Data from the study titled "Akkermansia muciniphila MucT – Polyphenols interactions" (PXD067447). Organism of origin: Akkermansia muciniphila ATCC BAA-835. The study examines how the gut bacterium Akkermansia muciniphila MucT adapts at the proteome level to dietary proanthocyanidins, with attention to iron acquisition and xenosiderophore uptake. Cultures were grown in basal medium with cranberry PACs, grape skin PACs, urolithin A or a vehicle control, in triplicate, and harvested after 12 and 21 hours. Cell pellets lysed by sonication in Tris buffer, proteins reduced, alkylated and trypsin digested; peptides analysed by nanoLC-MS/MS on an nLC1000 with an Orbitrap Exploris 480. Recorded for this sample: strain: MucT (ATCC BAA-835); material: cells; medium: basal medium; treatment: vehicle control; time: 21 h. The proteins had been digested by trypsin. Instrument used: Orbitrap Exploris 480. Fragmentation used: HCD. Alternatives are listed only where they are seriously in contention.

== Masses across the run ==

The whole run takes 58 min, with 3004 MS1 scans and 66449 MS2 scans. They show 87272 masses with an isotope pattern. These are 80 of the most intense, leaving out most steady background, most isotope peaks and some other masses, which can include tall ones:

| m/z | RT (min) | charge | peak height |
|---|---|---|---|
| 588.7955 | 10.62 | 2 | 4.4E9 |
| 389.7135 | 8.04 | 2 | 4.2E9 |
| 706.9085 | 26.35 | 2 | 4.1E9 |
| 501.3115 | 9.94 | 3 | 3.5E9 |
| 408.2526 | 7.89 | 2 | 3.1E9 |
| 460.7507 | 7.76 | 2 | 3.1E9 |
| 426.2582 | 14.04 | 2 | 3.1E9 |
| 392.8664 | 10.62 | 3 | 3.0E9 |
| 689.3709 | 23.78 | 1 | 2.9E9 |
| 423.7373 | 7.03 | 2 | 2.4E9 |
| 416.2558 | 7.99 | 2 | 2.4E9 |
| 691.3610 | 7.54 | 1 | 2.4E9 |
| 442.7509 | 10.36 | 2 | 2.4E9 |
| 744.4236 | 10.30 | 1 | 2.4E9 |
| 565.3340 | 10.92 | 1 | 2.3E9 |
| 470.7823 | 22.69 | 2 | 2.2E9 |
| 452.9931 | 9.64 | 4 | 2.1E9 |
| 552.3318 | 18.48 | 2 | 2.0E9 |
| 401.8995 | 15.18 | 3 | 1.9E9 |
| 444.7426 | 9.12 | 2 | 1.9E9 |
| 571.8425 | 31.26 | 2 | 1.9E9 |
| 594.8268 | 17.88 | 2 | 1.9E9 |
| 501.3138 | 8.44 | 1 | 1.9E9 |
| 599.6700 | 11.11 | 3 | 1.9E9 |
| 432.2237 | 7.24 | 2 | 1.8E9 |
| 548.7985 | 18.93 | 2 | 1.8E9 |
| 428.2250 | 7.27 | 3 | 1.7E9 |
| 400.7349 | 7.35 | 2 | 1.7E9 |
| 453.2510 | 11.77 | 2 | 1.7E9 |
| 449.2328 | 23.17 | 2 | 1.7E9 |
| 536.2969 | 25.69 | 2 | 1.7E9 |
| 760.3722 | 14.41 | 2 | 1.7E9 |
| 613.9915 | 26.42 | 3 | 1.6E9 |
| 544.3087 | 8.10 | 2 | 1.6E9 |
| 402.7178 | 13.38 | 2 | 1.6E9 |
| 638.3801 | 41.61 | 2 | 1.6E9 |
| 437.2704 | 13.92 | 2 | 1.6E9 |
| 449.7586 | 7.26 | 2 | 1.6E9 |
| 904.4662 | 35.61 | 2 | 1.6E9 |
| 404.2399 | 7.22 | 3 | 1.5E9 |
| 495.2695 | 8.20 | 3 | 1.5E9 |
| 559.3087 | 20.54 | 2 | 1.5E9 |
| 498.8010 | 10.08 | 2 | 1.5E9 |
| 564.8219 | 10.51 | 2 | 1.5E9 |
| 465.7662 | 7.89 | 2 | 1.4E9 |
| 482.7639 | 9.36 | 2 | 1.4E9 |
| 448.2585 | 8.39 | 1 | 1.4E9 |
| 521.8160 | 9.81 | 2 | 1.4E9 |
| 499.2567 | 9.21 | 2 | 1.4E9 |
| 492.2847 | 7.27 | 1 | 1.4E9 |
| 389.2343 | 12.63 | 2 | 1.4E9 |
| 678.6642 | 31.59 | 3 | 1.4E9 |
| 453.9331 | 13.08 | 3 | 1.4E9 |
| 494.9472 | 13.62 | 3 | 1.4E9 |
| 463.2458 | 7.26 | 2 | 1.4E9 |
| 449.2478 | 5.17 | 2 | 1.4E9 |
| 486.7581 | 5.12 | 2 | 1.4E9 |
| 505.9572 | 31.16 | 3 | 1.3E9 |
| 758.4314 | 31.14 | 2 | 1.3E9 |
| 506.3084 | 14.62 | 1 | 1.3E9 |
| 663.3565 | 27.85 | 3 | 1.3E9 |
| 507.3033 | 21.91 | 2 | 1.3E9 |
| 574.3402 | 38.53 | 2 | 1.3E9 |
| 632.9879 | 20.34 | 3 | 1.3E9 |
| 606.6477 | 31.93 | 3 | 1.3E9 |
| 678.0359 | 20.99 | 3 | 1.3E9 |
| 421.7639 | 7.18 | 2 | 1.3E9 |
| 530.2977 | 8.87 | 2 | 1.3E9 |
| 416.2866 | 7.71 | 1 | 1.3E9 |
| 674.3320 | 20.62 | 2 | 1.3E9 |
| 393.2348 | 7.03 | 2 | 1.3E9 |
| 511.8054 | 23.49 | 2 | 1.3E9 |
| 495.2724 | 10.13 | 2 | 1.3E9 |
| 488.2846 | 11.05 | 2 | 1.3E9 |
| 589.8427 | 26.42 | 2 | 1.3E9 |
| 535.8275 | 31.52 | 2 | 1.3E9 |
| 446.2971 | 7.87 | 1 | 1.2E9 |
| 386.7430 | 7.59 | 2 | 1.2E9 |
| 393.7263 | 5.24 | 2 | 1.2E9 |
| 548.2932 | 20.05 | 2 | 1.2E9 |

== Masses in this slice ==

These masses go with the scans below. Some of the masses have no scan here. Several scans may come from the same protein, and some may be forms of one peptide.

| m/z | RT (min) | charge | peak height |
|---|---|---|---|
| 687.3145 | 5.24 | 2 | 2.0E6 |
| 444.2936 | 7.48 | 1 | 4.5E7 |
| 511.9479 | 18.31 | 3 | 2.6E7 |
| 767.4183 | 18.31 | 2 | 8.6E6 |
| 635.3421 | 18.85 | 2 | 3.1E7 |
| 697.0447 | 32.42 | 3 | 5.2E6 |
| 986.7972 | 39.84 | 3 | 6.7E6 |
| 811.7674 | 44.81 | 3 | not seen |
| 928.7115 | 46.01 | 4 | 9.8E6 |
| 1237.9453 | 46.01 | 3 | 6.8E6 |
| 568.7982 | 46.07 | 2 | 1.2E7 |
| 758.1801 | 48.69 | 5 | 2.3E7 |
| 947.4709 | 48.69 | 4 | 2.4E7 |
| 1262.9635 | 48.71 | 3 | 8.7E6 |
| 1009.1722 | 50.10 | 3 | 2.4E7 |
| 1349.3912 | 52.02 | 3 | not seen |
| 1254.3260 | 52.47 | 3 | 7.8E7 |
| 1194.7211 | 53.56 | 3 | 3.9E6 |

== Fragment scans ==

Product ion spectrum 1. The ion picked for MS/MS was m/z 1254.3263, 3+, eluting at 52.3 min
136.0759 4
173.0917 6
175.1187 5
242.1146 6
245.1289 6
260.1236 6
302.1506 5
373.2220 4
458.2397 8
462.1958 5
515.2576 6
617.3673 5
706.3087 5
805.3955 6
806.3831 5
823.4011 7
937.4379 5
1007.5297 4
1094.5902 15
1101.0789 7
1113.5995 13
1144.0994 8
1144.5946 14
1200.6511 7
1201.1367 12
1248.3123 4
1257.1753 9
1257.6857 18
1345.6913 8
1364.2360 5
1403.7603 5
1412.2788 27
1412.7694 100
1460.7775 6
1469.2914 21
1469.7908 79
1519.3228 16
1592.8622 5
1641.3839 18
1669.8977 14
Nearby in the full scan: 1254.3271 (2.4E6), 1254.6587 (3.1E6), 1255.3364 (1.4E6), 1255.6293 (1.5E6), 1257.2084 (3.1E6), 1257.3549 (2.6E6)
Peak annotations: 136.0759 imm Y | 173.0917 b2 | 175.1187 y1 | 242.1146 b3-H2O | 245.1289 int(PF) | 260.1236 b3 | 302.1506 int(GPF) | 458.2397 int(PFVN) | 462.1958 b5-H2O | 617.3673 y5 | 706.3087 b7-H2O | 805.3955 b8-H2O | 823.4011 b8 | 937.4379 b9 | 1101.0789 y19^2 | 1144.5946 y20^2 | 1201.1367 y21^2 | 1248.3123 precursor-H2O^3 | 1257.6857 y22^2 | 1345.6913 y11 | 1364.2360 y24^2 | 1403.7603 y25-H2O^2 | 1412.7694 y25^2 | 1460.7775 y26-H2O^2 | 1469.7908 y26^2 | 1519.3228 y27^2 | 1592.8622 y28^2 | 1641.3839 y29^2 | 1669.8977 y30^2
Top hit: TASYGPFVNPNVLLSSVNLQN(deam)AKTQEELQSLLER
Reliability: long shot, 35%
Alternative assignments: TASYGPFVNPNVLLSSVN(deam)LQNAKTQEELQSLLER (long shot, 30%); TASYGPFVNPNVLLSSVNLQ(deam)NAKTQEELQSLLER (long shot, 15%)
Protein: Uncharacterized protein (Amuc_1599, B2ULN2)

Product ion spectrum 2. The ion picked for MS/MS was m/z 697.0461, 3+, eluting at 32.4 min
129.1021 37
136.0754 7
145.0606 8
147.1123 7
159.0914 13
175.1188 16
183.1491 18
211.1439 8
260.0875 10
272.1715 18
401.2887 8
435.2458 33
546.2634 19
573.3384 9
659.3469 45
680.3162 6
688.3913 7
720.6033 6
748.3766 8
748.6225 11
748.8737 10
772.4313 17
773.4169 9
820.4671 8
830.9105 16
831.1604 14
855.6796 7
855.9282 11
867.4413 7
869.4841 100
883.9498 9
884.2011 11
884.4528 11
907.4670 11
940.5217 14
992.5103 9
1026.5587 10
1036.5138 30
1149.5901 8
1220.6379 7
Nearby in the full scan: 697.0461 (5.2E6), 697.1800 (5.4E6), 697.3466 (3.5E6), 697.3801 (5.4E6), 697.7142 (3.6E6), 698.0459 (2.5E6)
Peak annotations: 136.0754 imm Y | 175.1188 y1 | 183.1491 int(PI-CO) | 211.1439 int(PI) | 435.2458 y7^2 | 546.2634 y4 | 659.3469 y5 | 772.4313 y6 | 869.4841 y7 | 907.4670 b8 | 940.5217 y8 | 1036.5138 b9 | 1149.5901 b10 | 1220.6379 b11
Top hit: ACITQYKVEIAPILNQER
Reliability: near certain, 99%
Protein: Uncharacterized protein (Amuc_1599, B2ULN2)

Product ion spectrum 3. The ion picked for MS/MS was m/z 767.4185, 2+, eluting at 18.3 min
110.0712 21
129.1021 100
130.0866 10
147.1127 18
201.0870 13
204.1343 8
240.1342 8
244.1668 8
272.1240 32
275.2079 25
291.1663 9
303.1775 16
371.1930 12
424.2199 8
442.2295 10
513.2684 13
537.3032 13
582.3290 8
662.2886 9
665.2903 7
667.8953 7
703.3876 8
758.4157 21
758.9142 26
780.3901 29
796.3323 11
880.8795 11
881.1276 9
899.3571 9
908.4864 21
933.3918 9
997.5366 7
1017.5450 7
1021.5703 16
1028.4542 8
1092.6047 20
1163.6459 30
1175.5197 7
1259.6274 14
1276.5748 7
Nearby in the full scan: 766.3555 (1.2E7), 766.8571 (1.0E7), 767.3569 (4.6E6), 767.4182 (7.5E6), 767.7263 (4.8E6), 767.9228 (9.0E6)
Peak annotations: 129.1021 y1-H2O | 130.0866 y1-NH3 | 147.1127 y1 | 201.0870 b2 | 272.1240 b3 | 275.2079 y2 | 371.1930 b4 | 424.2199 b5-H2O | 442.2295 b5 | 513.2684 b6 | 537.3032 y4 | 582.3290 y11^2 | 758.4157 precursor-H2O^2 | 758.9142 precursor-H2O^2 M+1 | 780.3901 y7 | 908.4864 y8 | 997.5366 b11 | 1021.5703 y9 | 1092.6047 y10 | 1163.6459 y11 | 1259.6274 b13
Top hit: EAAVAALKGADFDKK
Reliability: near certain, 99%
Protein: Methylmalonyl-CoA mutase (Amuc_1984, B2UNS9)

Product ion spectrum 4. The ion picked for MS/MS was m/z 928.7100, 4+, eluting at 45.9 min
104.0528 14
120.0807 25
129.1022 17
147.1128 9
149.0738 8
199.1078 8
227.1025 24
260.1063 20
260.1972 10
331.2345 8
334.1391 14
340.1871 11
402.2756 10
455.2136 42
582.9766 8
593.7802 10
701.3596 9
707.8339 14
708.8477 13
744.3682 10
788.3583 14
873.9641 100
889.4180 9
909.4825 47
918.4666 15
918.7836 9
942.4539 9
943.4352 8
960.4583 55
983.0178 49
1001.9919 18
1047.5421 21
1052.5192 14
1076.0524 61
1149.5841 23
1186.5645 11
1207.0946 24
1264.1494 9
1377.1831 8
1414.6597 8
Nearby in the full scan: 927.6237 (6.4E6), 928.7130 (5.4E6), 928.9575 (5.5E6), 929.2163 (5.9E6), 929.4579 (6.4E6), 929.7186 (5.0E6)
Peak annotations: 104.0528 imm M | 120.0807 imm F | 129.1022 y1-H2O | 147.1128 y1 | 199.1078 int(PE-CO) | 227.1025 int(PE) | 260.1063 b2 | 260.1972 y2 | 331.2345 y3 | 334.1391 int(FGE) | 340.1871 int(PEI) | 402.2756 y4 | 455.2136 int(PEID) | 582.9766 y16^3 | 593.7802 b11^2 | 707.8339 b13^2 | 873.9641 y16^2 | 889.4180 b8 | 909.4825 y17^2 | 942.4539 b9-H2O | 943.4352 b9-NH3 | 960.4583 b9 | 983.0178 y18^2 | 1047.5421 y19^2 | 1076.0524 y20^2 | 1149.5841 y21^2 | 1186.5645 b11 | 1207.0946 y22^2 | 1414.6597 b13
Top hit: MQQGNKTTAPEIDFGEFAPATYAEWREAAVAALK
Reliability: very likely, 90%
Protein: Methylmalonyl-CoA mutase (Amuc_1984, B2UNS9)

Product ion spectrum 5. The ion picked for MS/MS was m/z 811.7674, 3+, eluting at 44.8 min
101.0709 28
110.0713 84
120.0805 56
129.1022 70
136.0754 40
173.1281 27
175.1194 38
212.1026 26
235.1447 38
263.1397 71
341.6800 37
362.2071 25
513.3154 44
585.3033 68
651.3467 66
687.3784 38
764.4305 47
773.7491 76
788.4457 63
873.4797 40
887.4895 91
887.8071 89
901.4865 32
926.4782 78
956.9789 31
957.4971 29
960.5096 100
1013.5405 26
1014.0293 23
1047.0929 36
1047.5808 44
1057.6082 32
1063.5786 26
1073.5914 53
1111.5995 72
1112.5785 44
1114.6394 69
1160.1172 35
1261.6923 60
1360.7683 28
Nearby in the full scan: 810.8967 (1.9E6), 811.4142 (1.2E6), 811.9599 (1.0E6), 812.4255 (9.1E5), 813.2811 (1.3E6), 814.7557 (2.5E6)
Peak annotations: 101.0709 imm Q | 120.0805 imm F | 129.1022 y1-H2O | 136.0754 imm Y | 687.3784 y6 | 873.4797 y8 | 960.5096 y9 | 1073.5914 y10
Top hit: TASYGPFVNPNVLLSSVNLQNAK
Reliability: toss-up, 60%
Protein: Uncharacterized protein (Amuc_1599, B2ULN2), if the peptide is right
Probably co-isolated: YVVFGGLVFQPIQR, charge 2, m/z 811.96; its peaks: 175.1194 y1 | 263.1397 b2 | 362.2071 b3 | 513.3154 y4 | 788.4457 y6 | 1057.6082 y9 | 1114.6394 y10 | 1360.7683 y12

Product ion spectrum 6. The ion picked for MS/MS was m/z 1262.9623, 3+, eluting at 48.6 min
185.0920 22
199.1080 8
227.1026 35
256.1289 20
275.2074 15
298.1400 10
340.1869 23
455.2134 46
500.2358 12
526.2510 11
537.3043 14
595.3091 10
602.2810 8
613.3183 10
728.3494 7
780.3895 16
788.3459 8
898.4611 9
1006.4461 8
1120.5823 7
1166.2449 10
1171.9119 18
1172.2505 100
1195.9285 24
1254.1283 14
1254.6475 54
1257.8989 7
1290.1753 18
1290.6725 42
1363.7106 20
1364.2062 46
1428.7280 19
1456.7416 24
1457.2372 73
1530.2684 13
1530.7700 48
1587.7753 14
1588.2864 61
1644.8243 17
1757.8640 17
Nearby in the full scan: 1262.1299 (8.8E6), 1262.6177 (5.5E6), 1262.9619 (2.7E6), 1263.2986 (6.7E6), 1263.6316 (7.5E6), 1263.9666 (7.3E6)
Relative to scan 3, this peptide measures about 2253.04 Da heavier. The peaks in common include that scan's y2, y4 and y7.
Peak annotations: 185.0920 b2-H2O | 256.1289 b3-H2O | 275.2074 y2 | 298.1400 int(APE) | 340.1869 int(PEI) | 455.2134 int(PEID) | 500.2358 b5 | 537.3043 y4 | 595.3091 b6-H2O | 602.2810 int(PEIDF) | 613.3183 b6 | 728.3494 b7 | 780.3895 y7 | 1171.9119 y32^3 | 1254.6475 y23^2 | 1290.1753 y24^2 | 1290.6725 y24^2 M+1 | 1363.7106 y25^2 | 1364.2062 y25^2 M+1 | 1456.7416 y27^2 | 1457.2372 y27^2 M+1 | 1530.2684 y28^2 | 1587.7753 y29^2
Top hit: TTAPEIDFGEFAPATYAEWREAAVAALKGADFDKK
Reliability: very likely, 90%
Protein: Methylmalonyl-CoA mutase (Amuc_1984, B2UNS9)

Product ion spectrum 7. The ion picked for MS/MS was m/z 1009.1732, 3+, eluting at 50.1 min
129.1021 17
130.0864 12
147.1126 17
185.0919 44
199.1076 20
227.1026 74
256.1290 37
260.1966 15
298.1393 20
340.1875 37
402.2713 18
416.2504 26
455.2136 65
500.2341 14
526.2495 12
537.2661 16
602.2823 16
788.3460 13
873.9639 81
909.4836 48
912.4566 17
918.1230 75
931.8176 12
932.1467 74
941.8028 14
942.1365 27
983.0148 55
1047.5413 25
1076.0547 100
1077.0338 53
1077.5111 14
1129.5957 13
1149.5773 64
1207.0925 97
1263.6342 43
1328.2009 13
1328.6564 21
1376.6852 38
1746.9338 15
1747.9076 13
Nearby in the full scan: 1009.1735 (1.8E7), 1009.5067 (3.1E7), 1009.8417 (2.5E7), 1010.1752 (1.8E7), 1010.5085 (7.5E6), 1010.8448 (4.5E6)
Compared with scan 4, the neutral mass is about 686.31 Da lighter. Recurring here: that scan's y4, y16^2, y17^2, y18^2, y19^2, y20^2, y21^2 and y22^2.
Peak annotations: 129.1021 y1-H2O | 130.0864 y1-NH3 | 147.1126 y1 | 185.0919 b2-H2O | 199.1076 int(PE-CO) | 227.1026 int(PE) | 256.1290 b3-H2O | 260.1966 y2 | 298.1393 int(APE) | 340.1875 int(PEI) | 402.2713 y4 | 455.2136 int(PEID) | 500.2341 b5 | 602.2823 int(PEIDF) | 873.9639 y16^2 | 909.4836 y17^2 | 918.1230 y25^3 | 941.8028 y26^3 | 942.1365 y26^3 M+1 | 983.0148 y18^2 | 1047.5413 y19^2 | 1076.0547 y20^2 | 1149.5773 y21^2 | 1207.0925 y22^2 | 1263.6342 y23^2 | 1376.6852 y25^2 | 1746.9338 y16
Top hit: TTAPEIDFGEFAPATYAEWREAAVAALK
Reliability: very likely, 90%
Protein: Methylmalonyl-CoA mutase (Amuc_1984, B2UNS9)

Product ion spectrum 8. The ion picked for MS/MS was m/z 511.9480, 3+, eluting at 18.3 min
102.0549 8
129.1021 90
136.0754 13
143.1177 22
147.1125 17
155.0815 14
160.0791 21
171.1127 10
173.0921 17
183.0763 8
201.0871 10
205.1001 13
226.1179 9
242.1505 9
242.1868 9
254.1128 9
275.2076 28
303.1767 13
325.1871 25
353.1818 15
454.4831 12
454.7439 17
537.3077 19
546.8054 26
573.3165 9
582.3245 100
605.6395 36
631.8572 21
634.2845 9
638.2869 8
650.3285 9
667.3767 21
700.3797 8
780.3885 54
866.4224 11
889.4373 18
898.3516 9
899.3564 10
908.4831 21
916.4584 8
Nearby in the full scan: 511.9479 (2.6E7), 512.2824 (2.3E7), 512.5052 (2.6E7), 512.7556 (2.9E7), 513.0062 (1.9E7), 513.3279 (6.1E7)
Same neutral mass as scan 3, at another charge and at about the same time. The peaks in common include that scan's b2, y1, y2, y4, y7, y8 and y11^2.
Peak annotations: 102.0549 a1 | 129.1021 y1-H2O | 143.1177 int(AV-CO) | 147.1125 y1 | 171.1127 int(AV) | 173.0921 a2 | 183.0763 b2-H2O | 201.0871 b2 | 242.1505 int(AAV) | 242.1868 int(LK) | 254.1128 b3-H2O | 275.2076 y2 | 353.1818 b4-H2O | 454.7439 y8^2 | 537.3077 y4 | 546.8054 y10^2 | 573.3165 y11-H2O^2 | 582.3245 y11^2 | 631.8572 y12^2 | 667.3767 y13^2 | 780.3885 y7 | 908.4831 y8
Top hit: EAAVAALKGADFDKK
Reliability: near certain, 99%
Protein: Methylmalonyl-CoA mutase (Amuc_1984, B2UNS9)

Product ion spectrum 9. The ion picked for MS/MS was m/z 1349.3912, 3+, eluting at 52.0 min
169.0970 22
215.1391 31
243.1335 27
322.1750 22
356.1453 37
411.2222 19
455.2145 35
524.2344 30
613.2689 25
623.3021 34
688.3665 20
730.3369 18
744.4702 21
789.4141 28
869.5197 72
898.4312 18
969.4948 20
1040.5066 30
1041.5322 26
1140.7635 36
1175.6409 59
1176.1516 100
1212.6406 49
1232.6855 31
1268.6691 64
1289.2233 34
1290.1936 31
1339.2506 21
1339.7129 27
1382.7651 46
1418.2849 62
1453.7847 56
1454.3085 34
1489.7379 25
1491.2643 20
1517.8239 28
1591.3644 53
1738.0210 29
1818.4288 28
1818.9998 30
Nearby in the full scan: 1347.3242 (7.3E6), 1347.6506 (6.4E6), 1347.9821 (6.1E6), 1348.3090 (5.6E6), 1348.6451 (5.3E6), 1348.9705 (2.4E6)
Peak annotations: 169.0970 int(PA) | 215.1391 a2 | 243.1335 b2 | 322.1750 b3-H2O | 356.1453 int(PEE) | 411.2222 b4 | 455.2145 int(PEEV) | 524.2344 int(PAPEE) | 623.3021 int(PAPEEV) | 730.3369 int(PEEVFQ) | 744.4702 y6 | 869.5197 y16^2 | 1140.7635 y10 | 1175.6409 y22^2 | 1176.1516 y22^2 M+1 | 1268.6691 y36^3 | 1339.2506 y25^2 | 1382.7651 y26^2 | 1418.2849 y27^2 | 1453.7847 y28^2 | 1517.8239 y29^2 | 1591.3644 y30^2 | 1738.0210 y16 | 1818.4288 y34^2
Top hit: ELPAPEEVFQAASVIN(deam)PGQMAQPINTGDGILLTQLVKR
Reliability: long shot, 25%
Alternative assignments: ELPAPEEVFQAASVINPGQ(deam)MAQPINTGDGILLTQLVKR (long shot, 25%); ELPAPEEVFQAASVINPGQMAQ(deam)PINTGDGILLTQLVKR (long shot, 20%)
Protein: Uncharacterized protein (Amuc_1599, B2ULN2), if the peptide is right

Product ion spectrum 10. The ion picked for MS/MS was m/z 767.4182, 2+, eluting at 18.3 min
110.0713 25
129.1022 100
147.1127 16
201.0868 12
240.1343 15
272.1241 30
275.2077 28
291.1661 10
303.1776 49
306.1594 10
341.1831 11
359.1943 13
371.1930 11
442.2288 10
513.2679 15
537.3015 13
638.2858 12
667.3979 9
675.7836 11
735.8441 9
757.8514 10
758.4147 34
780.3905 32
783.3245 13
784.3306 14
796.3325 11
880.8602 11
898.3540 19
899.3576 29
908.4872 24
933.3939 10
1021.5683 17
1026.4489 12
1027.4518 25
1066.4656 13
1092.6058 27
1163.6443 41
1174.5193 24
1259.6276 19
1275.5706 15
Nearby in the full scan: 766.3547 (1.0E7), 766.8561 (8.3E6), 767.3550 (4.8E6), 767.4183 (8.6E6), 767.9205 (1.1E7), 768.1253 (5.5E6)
The same neutral mass as scan 8, in a different charge state and at about the same time. Recurring here: that scan's b2, y1, y2, y4, y7 and y8.
Peak annotations: 129.1022 y1-H2O | 147.1127 y1 | 201.0868 b2 | 272.1241 b3 | 275.2077 y2 | 371.1930 b4 | 442.2288 b5 | 513.2679 b6 | 537.3015 y4 | 758.4147 precursor-H2O^2 | 780.3905 y7 | 908.4872 y8 | 1021.5683 y9 | 1092.6058 y10 | 1163.6443 y11 | 1259.6276 b13
Top hit: EAAVAALKGADFDKK
Reliability: near certain, 98%
Protein: Methylmalonyl-CoA mutase (Amuc_1984, B2UNS9)
Probably co-isolated: GSITFKDSYDDQR, charge 2, m/z 766.35; its peaks: 303.1776 y2 | 359.1943 b4 | 783.3245 y6 | 898.3540 y7 | 1026.4489 y8

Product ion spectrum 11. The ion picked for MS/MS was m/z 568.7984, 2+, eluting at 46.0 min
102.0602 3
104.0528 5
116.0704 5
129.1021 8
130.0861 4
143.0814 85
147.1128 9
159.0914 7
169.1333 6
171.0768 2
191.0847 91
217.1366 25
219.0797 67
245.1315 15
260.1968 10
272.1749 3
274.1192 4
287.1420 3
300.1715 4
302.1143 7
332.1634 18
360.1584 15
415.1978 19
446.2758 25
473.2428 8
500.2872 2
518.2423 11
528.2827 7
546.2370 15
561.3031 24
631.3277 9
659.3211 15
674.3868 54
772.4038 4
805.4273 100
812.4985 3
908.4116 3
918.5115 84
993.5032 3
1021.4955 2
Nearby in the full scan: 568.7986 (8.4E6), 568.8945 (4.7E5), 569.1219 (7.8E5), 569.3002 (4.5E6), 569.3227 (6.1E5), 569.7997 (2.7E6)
Peak annotations: 104.0528 imm M | 129.1021 y1-H2O | 130.0861 y1-NH3 | 147.1128 y1 | 159.0914 imm W | 191.0847 a2 | 217.1366 int(MI-CO) | 219.0797 b2 | 245.1315 int(MI) | 260.1968 y2 | 272.1749 int(WL-CO) | 274.1192 int(DW-CO) | 300.1715 int(WL) | 302.1143 int(DW) | 332.1634 b3 | 360.1584 int(MLD) | 415.1978 int(LDW) | 446.2758 y3 | 473.2428 int(IMLD) | 528.2827 int(LDWL) | 546.2370 int(MLDW) | 561.3031 y4 | 674.3868 y5 | 805.4273 y6 | 918.5115 y7
Top hit: SMIMLDWLK
Reliability: near certain, 99%
Protein: Uncharacterized protein (Amuc_1599, B2ULN2)

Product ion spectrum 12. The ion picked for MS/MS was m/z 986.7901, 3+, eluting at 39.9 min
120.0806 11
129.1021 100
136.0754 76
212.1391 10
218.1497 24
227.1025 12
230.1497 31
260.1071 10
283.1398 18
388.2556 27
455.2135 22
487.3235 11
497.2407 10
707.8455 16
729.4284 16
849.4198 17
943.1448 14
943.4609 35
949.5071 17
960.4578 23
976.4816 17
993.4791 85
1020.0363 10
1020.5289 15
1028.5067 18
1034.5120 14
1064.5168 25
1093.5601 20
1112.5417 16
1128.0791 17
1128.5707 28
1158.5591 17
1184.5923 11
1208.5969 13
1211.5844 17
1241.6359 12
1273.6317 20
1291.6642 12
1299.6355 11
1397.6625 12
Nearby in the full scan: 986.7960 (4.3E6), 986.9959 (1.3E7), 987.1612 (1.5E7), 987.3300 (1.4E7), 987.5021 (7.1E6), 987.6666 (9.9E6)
Relative to scan 4, the neutral mass is about 753.46 Da lighter. The peaks in common include that scan's b2 and b9. Moved by the same mass, divided by the ion's charge: scan 4's y16^2 to 497.2407 (y8^2 here).
Peak annotations: 120.0806 imm F | 136.0754 imm Y | 260.1071 b2 | 455.2135 int(PEID) | 497.2407 y8^2 | 960.4578 b9 | 993.4791 y8 | 1064.5168 y9 | 1211.5844 y10 | 1299.6355 b12
Top hit: MQQGNKTTAPEIDFGEFAPATYAEWR
Reliability: very likely, 90%
Protein: Methylmalonyl-CoA mutase (Amuc_1984, B2UNS9)

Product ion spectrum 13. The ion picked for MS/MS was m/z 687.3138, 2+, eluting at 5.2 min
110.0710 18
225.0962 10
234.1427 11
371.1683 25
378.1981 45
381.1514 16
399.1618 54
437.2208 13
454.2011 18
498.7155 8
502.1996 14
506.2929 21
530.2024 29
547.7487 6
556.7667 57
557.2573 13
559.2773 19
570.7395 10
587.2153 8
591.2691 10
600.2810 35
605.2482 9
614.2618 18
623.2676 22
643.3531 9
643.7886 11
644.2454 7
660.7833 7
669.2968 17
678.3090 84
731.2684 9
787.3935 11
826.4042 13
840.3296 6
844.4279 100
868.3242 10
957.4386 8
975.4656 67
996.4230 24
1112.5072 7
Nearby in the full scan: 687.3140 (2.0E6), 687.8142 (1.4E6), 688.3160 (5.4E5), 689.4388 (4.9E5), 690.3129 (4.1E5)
Peak annotations: 570.7395 y9-H2O^2 | 614.2618 y10-H2O^2 | 623.2676 y10^2 | 678.3090 precursor-H2O^2
Top hit: KSYSLMMEDNR
Reliability: toss-up, 40%
Protein: Uncharacterized protein (AMLFYP55_00670, A0A6N2TZR4), if the peptide is right

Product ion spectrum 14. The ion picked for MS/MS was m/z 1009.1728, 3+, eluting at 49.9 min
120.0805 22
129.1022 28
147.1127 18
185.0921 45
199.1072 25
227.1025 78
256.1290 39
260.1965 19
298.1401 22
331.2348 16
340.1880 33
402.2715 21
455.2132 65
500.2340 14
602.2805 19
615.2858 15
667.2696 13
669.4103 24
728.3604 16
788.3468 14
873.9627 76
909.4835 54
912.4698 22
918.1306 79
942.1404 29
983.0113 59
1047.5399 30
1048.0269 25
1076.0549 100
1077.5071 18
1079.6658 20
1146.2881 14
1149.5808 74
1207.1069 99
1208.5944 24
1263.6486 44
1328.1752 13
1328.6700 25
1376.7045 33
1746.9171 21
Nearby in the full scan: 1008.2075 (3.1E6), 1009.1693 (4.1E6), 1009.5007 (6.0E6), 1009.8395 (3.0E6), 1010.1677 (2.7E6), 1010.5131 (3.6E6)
The same precursor as scan 7 and at about the same time. Recurring here: scan 7's y18^2, y19^2, y20^2, y21^2, y22^2, y23^2, y25^2 and y25^3.
Peak annotations: 120.0805 imm F | 129.1022 y1-H2O | 147.1127 y1 | 185.0921 b2-H2O | 199.1072 int(PE-CO) | 227.1025 int(PE) | 256.1290 b3-H2O | 260.1965 y2 | 298.1401 int(APE) | 331.2348 y3 | 340.1880 int(PEI) | 402.2715 y4 | 455.2132 int(PEID) | 500.2340 b5 | 602.2805 int(PEIDF) | 728.3604 b7 | 873.9627 y16^2 | 909.4835 y17^2 | 918.1306 y25^3 | 983.0113 y18^2 | 1047.5399 y19^2 | 1076.0549 y20^2 | 1149.5808 y21^2 | 1207.1069 y22^2 | 1263.6486 y23^2 | 1328.1752 y24^2 | 1328.6700 y24^2 M+1 | 1376.7045 y25^2 | 1746.9171 y16
Top hit: TTAPEIDFGEFAPATYAEWREAAVAALK
Reliability: near certain, 99%
Protein: Methylmalonyl-CoA mutase (Amuc_1984, B2UNS9)

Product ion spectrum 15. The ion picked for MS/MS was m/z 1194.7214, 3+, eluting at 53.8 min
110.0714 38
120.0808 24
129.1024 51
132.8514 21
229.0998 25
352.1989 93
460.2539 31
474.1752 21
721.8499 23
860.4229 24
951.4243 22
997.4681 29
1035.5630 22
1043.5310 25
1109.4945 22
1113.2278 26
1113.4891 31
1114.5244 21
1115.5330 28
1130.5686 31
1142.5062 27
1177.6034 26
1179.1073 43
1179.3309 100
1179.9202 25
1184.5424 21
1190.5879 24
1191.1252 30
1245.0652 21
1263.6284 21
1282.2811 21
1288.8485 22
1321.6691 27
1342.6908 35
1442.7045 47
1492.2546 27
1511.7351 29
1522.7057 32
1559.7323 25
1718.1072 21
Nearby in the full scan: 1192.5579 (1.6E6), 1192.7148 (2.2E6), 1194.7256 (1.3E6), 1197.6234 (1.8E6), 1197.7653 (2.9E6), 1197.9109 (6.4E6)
Peak annotations: nothing assigned
Top hit: none found

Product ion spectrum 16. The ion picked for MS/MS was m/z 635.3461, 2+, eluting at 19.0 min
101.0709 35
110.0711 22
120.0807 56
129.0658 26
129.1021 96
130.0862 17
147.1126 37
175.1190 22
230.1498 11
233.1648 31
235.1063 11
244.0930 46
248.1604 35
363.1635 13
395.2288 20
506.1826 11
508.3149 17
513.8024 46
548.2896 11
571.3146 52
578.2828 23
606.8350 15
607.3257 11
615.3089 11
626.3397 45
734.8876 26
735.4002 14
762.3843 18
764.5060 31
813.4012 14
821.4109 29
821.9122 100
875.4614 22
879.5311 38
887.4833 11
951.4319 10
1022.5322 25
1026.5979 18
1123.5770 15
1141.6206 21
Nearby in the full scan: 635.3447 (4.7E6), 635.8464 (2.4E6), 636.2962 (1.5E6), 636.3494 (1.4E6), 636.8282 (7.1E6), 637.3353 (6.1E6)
Peak annotations: 101.0709 a2 | 120.0807 imm F | 129.0658 b2 | 129.1021 y1-H2O | 130.0862 y1-NH3 | 147.1126 y1 | 230.1498 y2-H2O | 244.0930 b3 | 248.1604 y2 | 395.2288 y3 | 506.1826 b5 | 508.3149 y4 | 513.8024 y8^2 | 571.3146 y9^2 | 606.8350 y10^2 | 626.3397 precursor-H2O^2 | 762.3843 b7 | 764.5060 y6 | 875.4614 b8 | 879.5311 y7 | 1022.5322 b9 | 1026.5979 y8 | 1123.5770 b10 | 1141.6206 y9
Top hit: GADFDKKLFTK
Reliability: near certain, 99%
Protein: Methylmalonyl-CoA mutase (Amuc_1984, B2UNS9)

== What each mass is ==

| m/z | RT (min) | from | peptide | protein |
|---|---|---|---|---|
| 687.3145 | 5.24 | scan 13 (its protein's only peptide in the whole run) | KSYSLMMEDNR (only a guess) | Uncharacterized protein (A0A6N2TZR4), if the peptide is right (rests on one peptide) |
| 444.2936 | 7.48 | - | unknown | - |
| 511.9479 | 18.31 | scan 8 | EAAVAALKGADFDKK | Methylmalonyl-CoA mutase (B2UNS9) |
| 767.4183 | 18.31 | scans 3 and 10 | EAAVAALKGADFDKK | Methylmalonyl-CoA mutase (B2UNS9) |
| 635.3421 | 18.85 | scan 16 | GADFDKKLFTK | Methylmalonyl-CoA mutase (B2UNS9) |
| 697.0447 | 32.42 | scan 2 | ACITQYKVEIAPILNQER | Uncharacterized protein (B2ULN2) |
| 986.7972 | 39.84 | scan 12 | MQQGNKTTAPEIDFGEFAPATYAEWR | Methylmalonyl-CoA mutase (B2UNS9) |
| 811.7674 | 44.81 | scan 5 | TASYGPFVNPNVLLSSVNLQNAK (uncertain) | Uncharacterized protein (B2ULN2), if the peptide is right |
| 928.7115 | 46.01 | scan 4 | MQQGNKTTAPEIDFGEFAPATYAEWREAAVAALK | Methylmalonyl-CoA mutase (B2UNS9) |
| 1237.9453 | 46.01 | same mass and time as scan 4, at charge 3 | MQQGNKTTAPEIDFGEFAPATYAEWREAAVAALK | Methylmalonyl-CoA mutase (B2UNS9) |
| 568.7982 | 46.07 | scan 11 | SMIMLDWLK | Uncharacterized protein (B2ULN2) |
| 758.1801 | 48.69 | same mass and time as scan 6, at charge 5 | TTAPEIDFGEFAPATYAEWREAAVAALKGADFDKK | Methylmalonyl-CoA mutase (B2UNS9) |
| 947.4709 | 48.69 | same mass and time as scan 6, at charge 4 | TTAPEIDFGEFAPATYAEWREAAVAALKGADFDKK | Methylmalonyl-CoA mutase (B2UNS9) |
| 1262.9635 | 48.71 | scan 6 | TTAPEIDFGEFAPATYAEWREAAVAALKGADFDKK | Methylmalonyl-CoA mutase (B2UNS9) |
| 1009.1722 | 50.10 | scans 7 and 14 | TTAPEIDFGEFAPATYAEWREAAVAALK | Methylmalonyl-CoA mutase (B2UNS9) |
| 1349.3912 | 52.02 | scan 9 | ELPAPEEVFQAASVIN(deam)PGQMAQPINTGDGILLTQLVKR (only a guess) | Uncharacterized protein (B2ULN2), if the peptide is right |
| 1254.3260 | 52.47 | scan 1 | TASYGPFVNPNVLLSSVNLQN(deam)AKTQEELQSLLER (site uncertain) | Uncharacterized protein (B2ULN2) |
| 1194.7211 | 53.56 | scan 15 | unknown | - |

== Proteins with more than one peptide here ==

- Scans 1, 2 and 11: 3 peptides of Uncharacterized protein (Amuc_1599, B2ULN2). These scans cover residues 458-491 and 565-591 of its 591 residues. Scans 5 and 9 may belong here too.
- Scans 3, 4, 6, 7, 8, 10, 12, 14 and 16: 6 peptides of Methylmalonyl-CoA mutase (Amuc_1984, B2UNS9). These scans cover residues 1-45 of its 684 residues.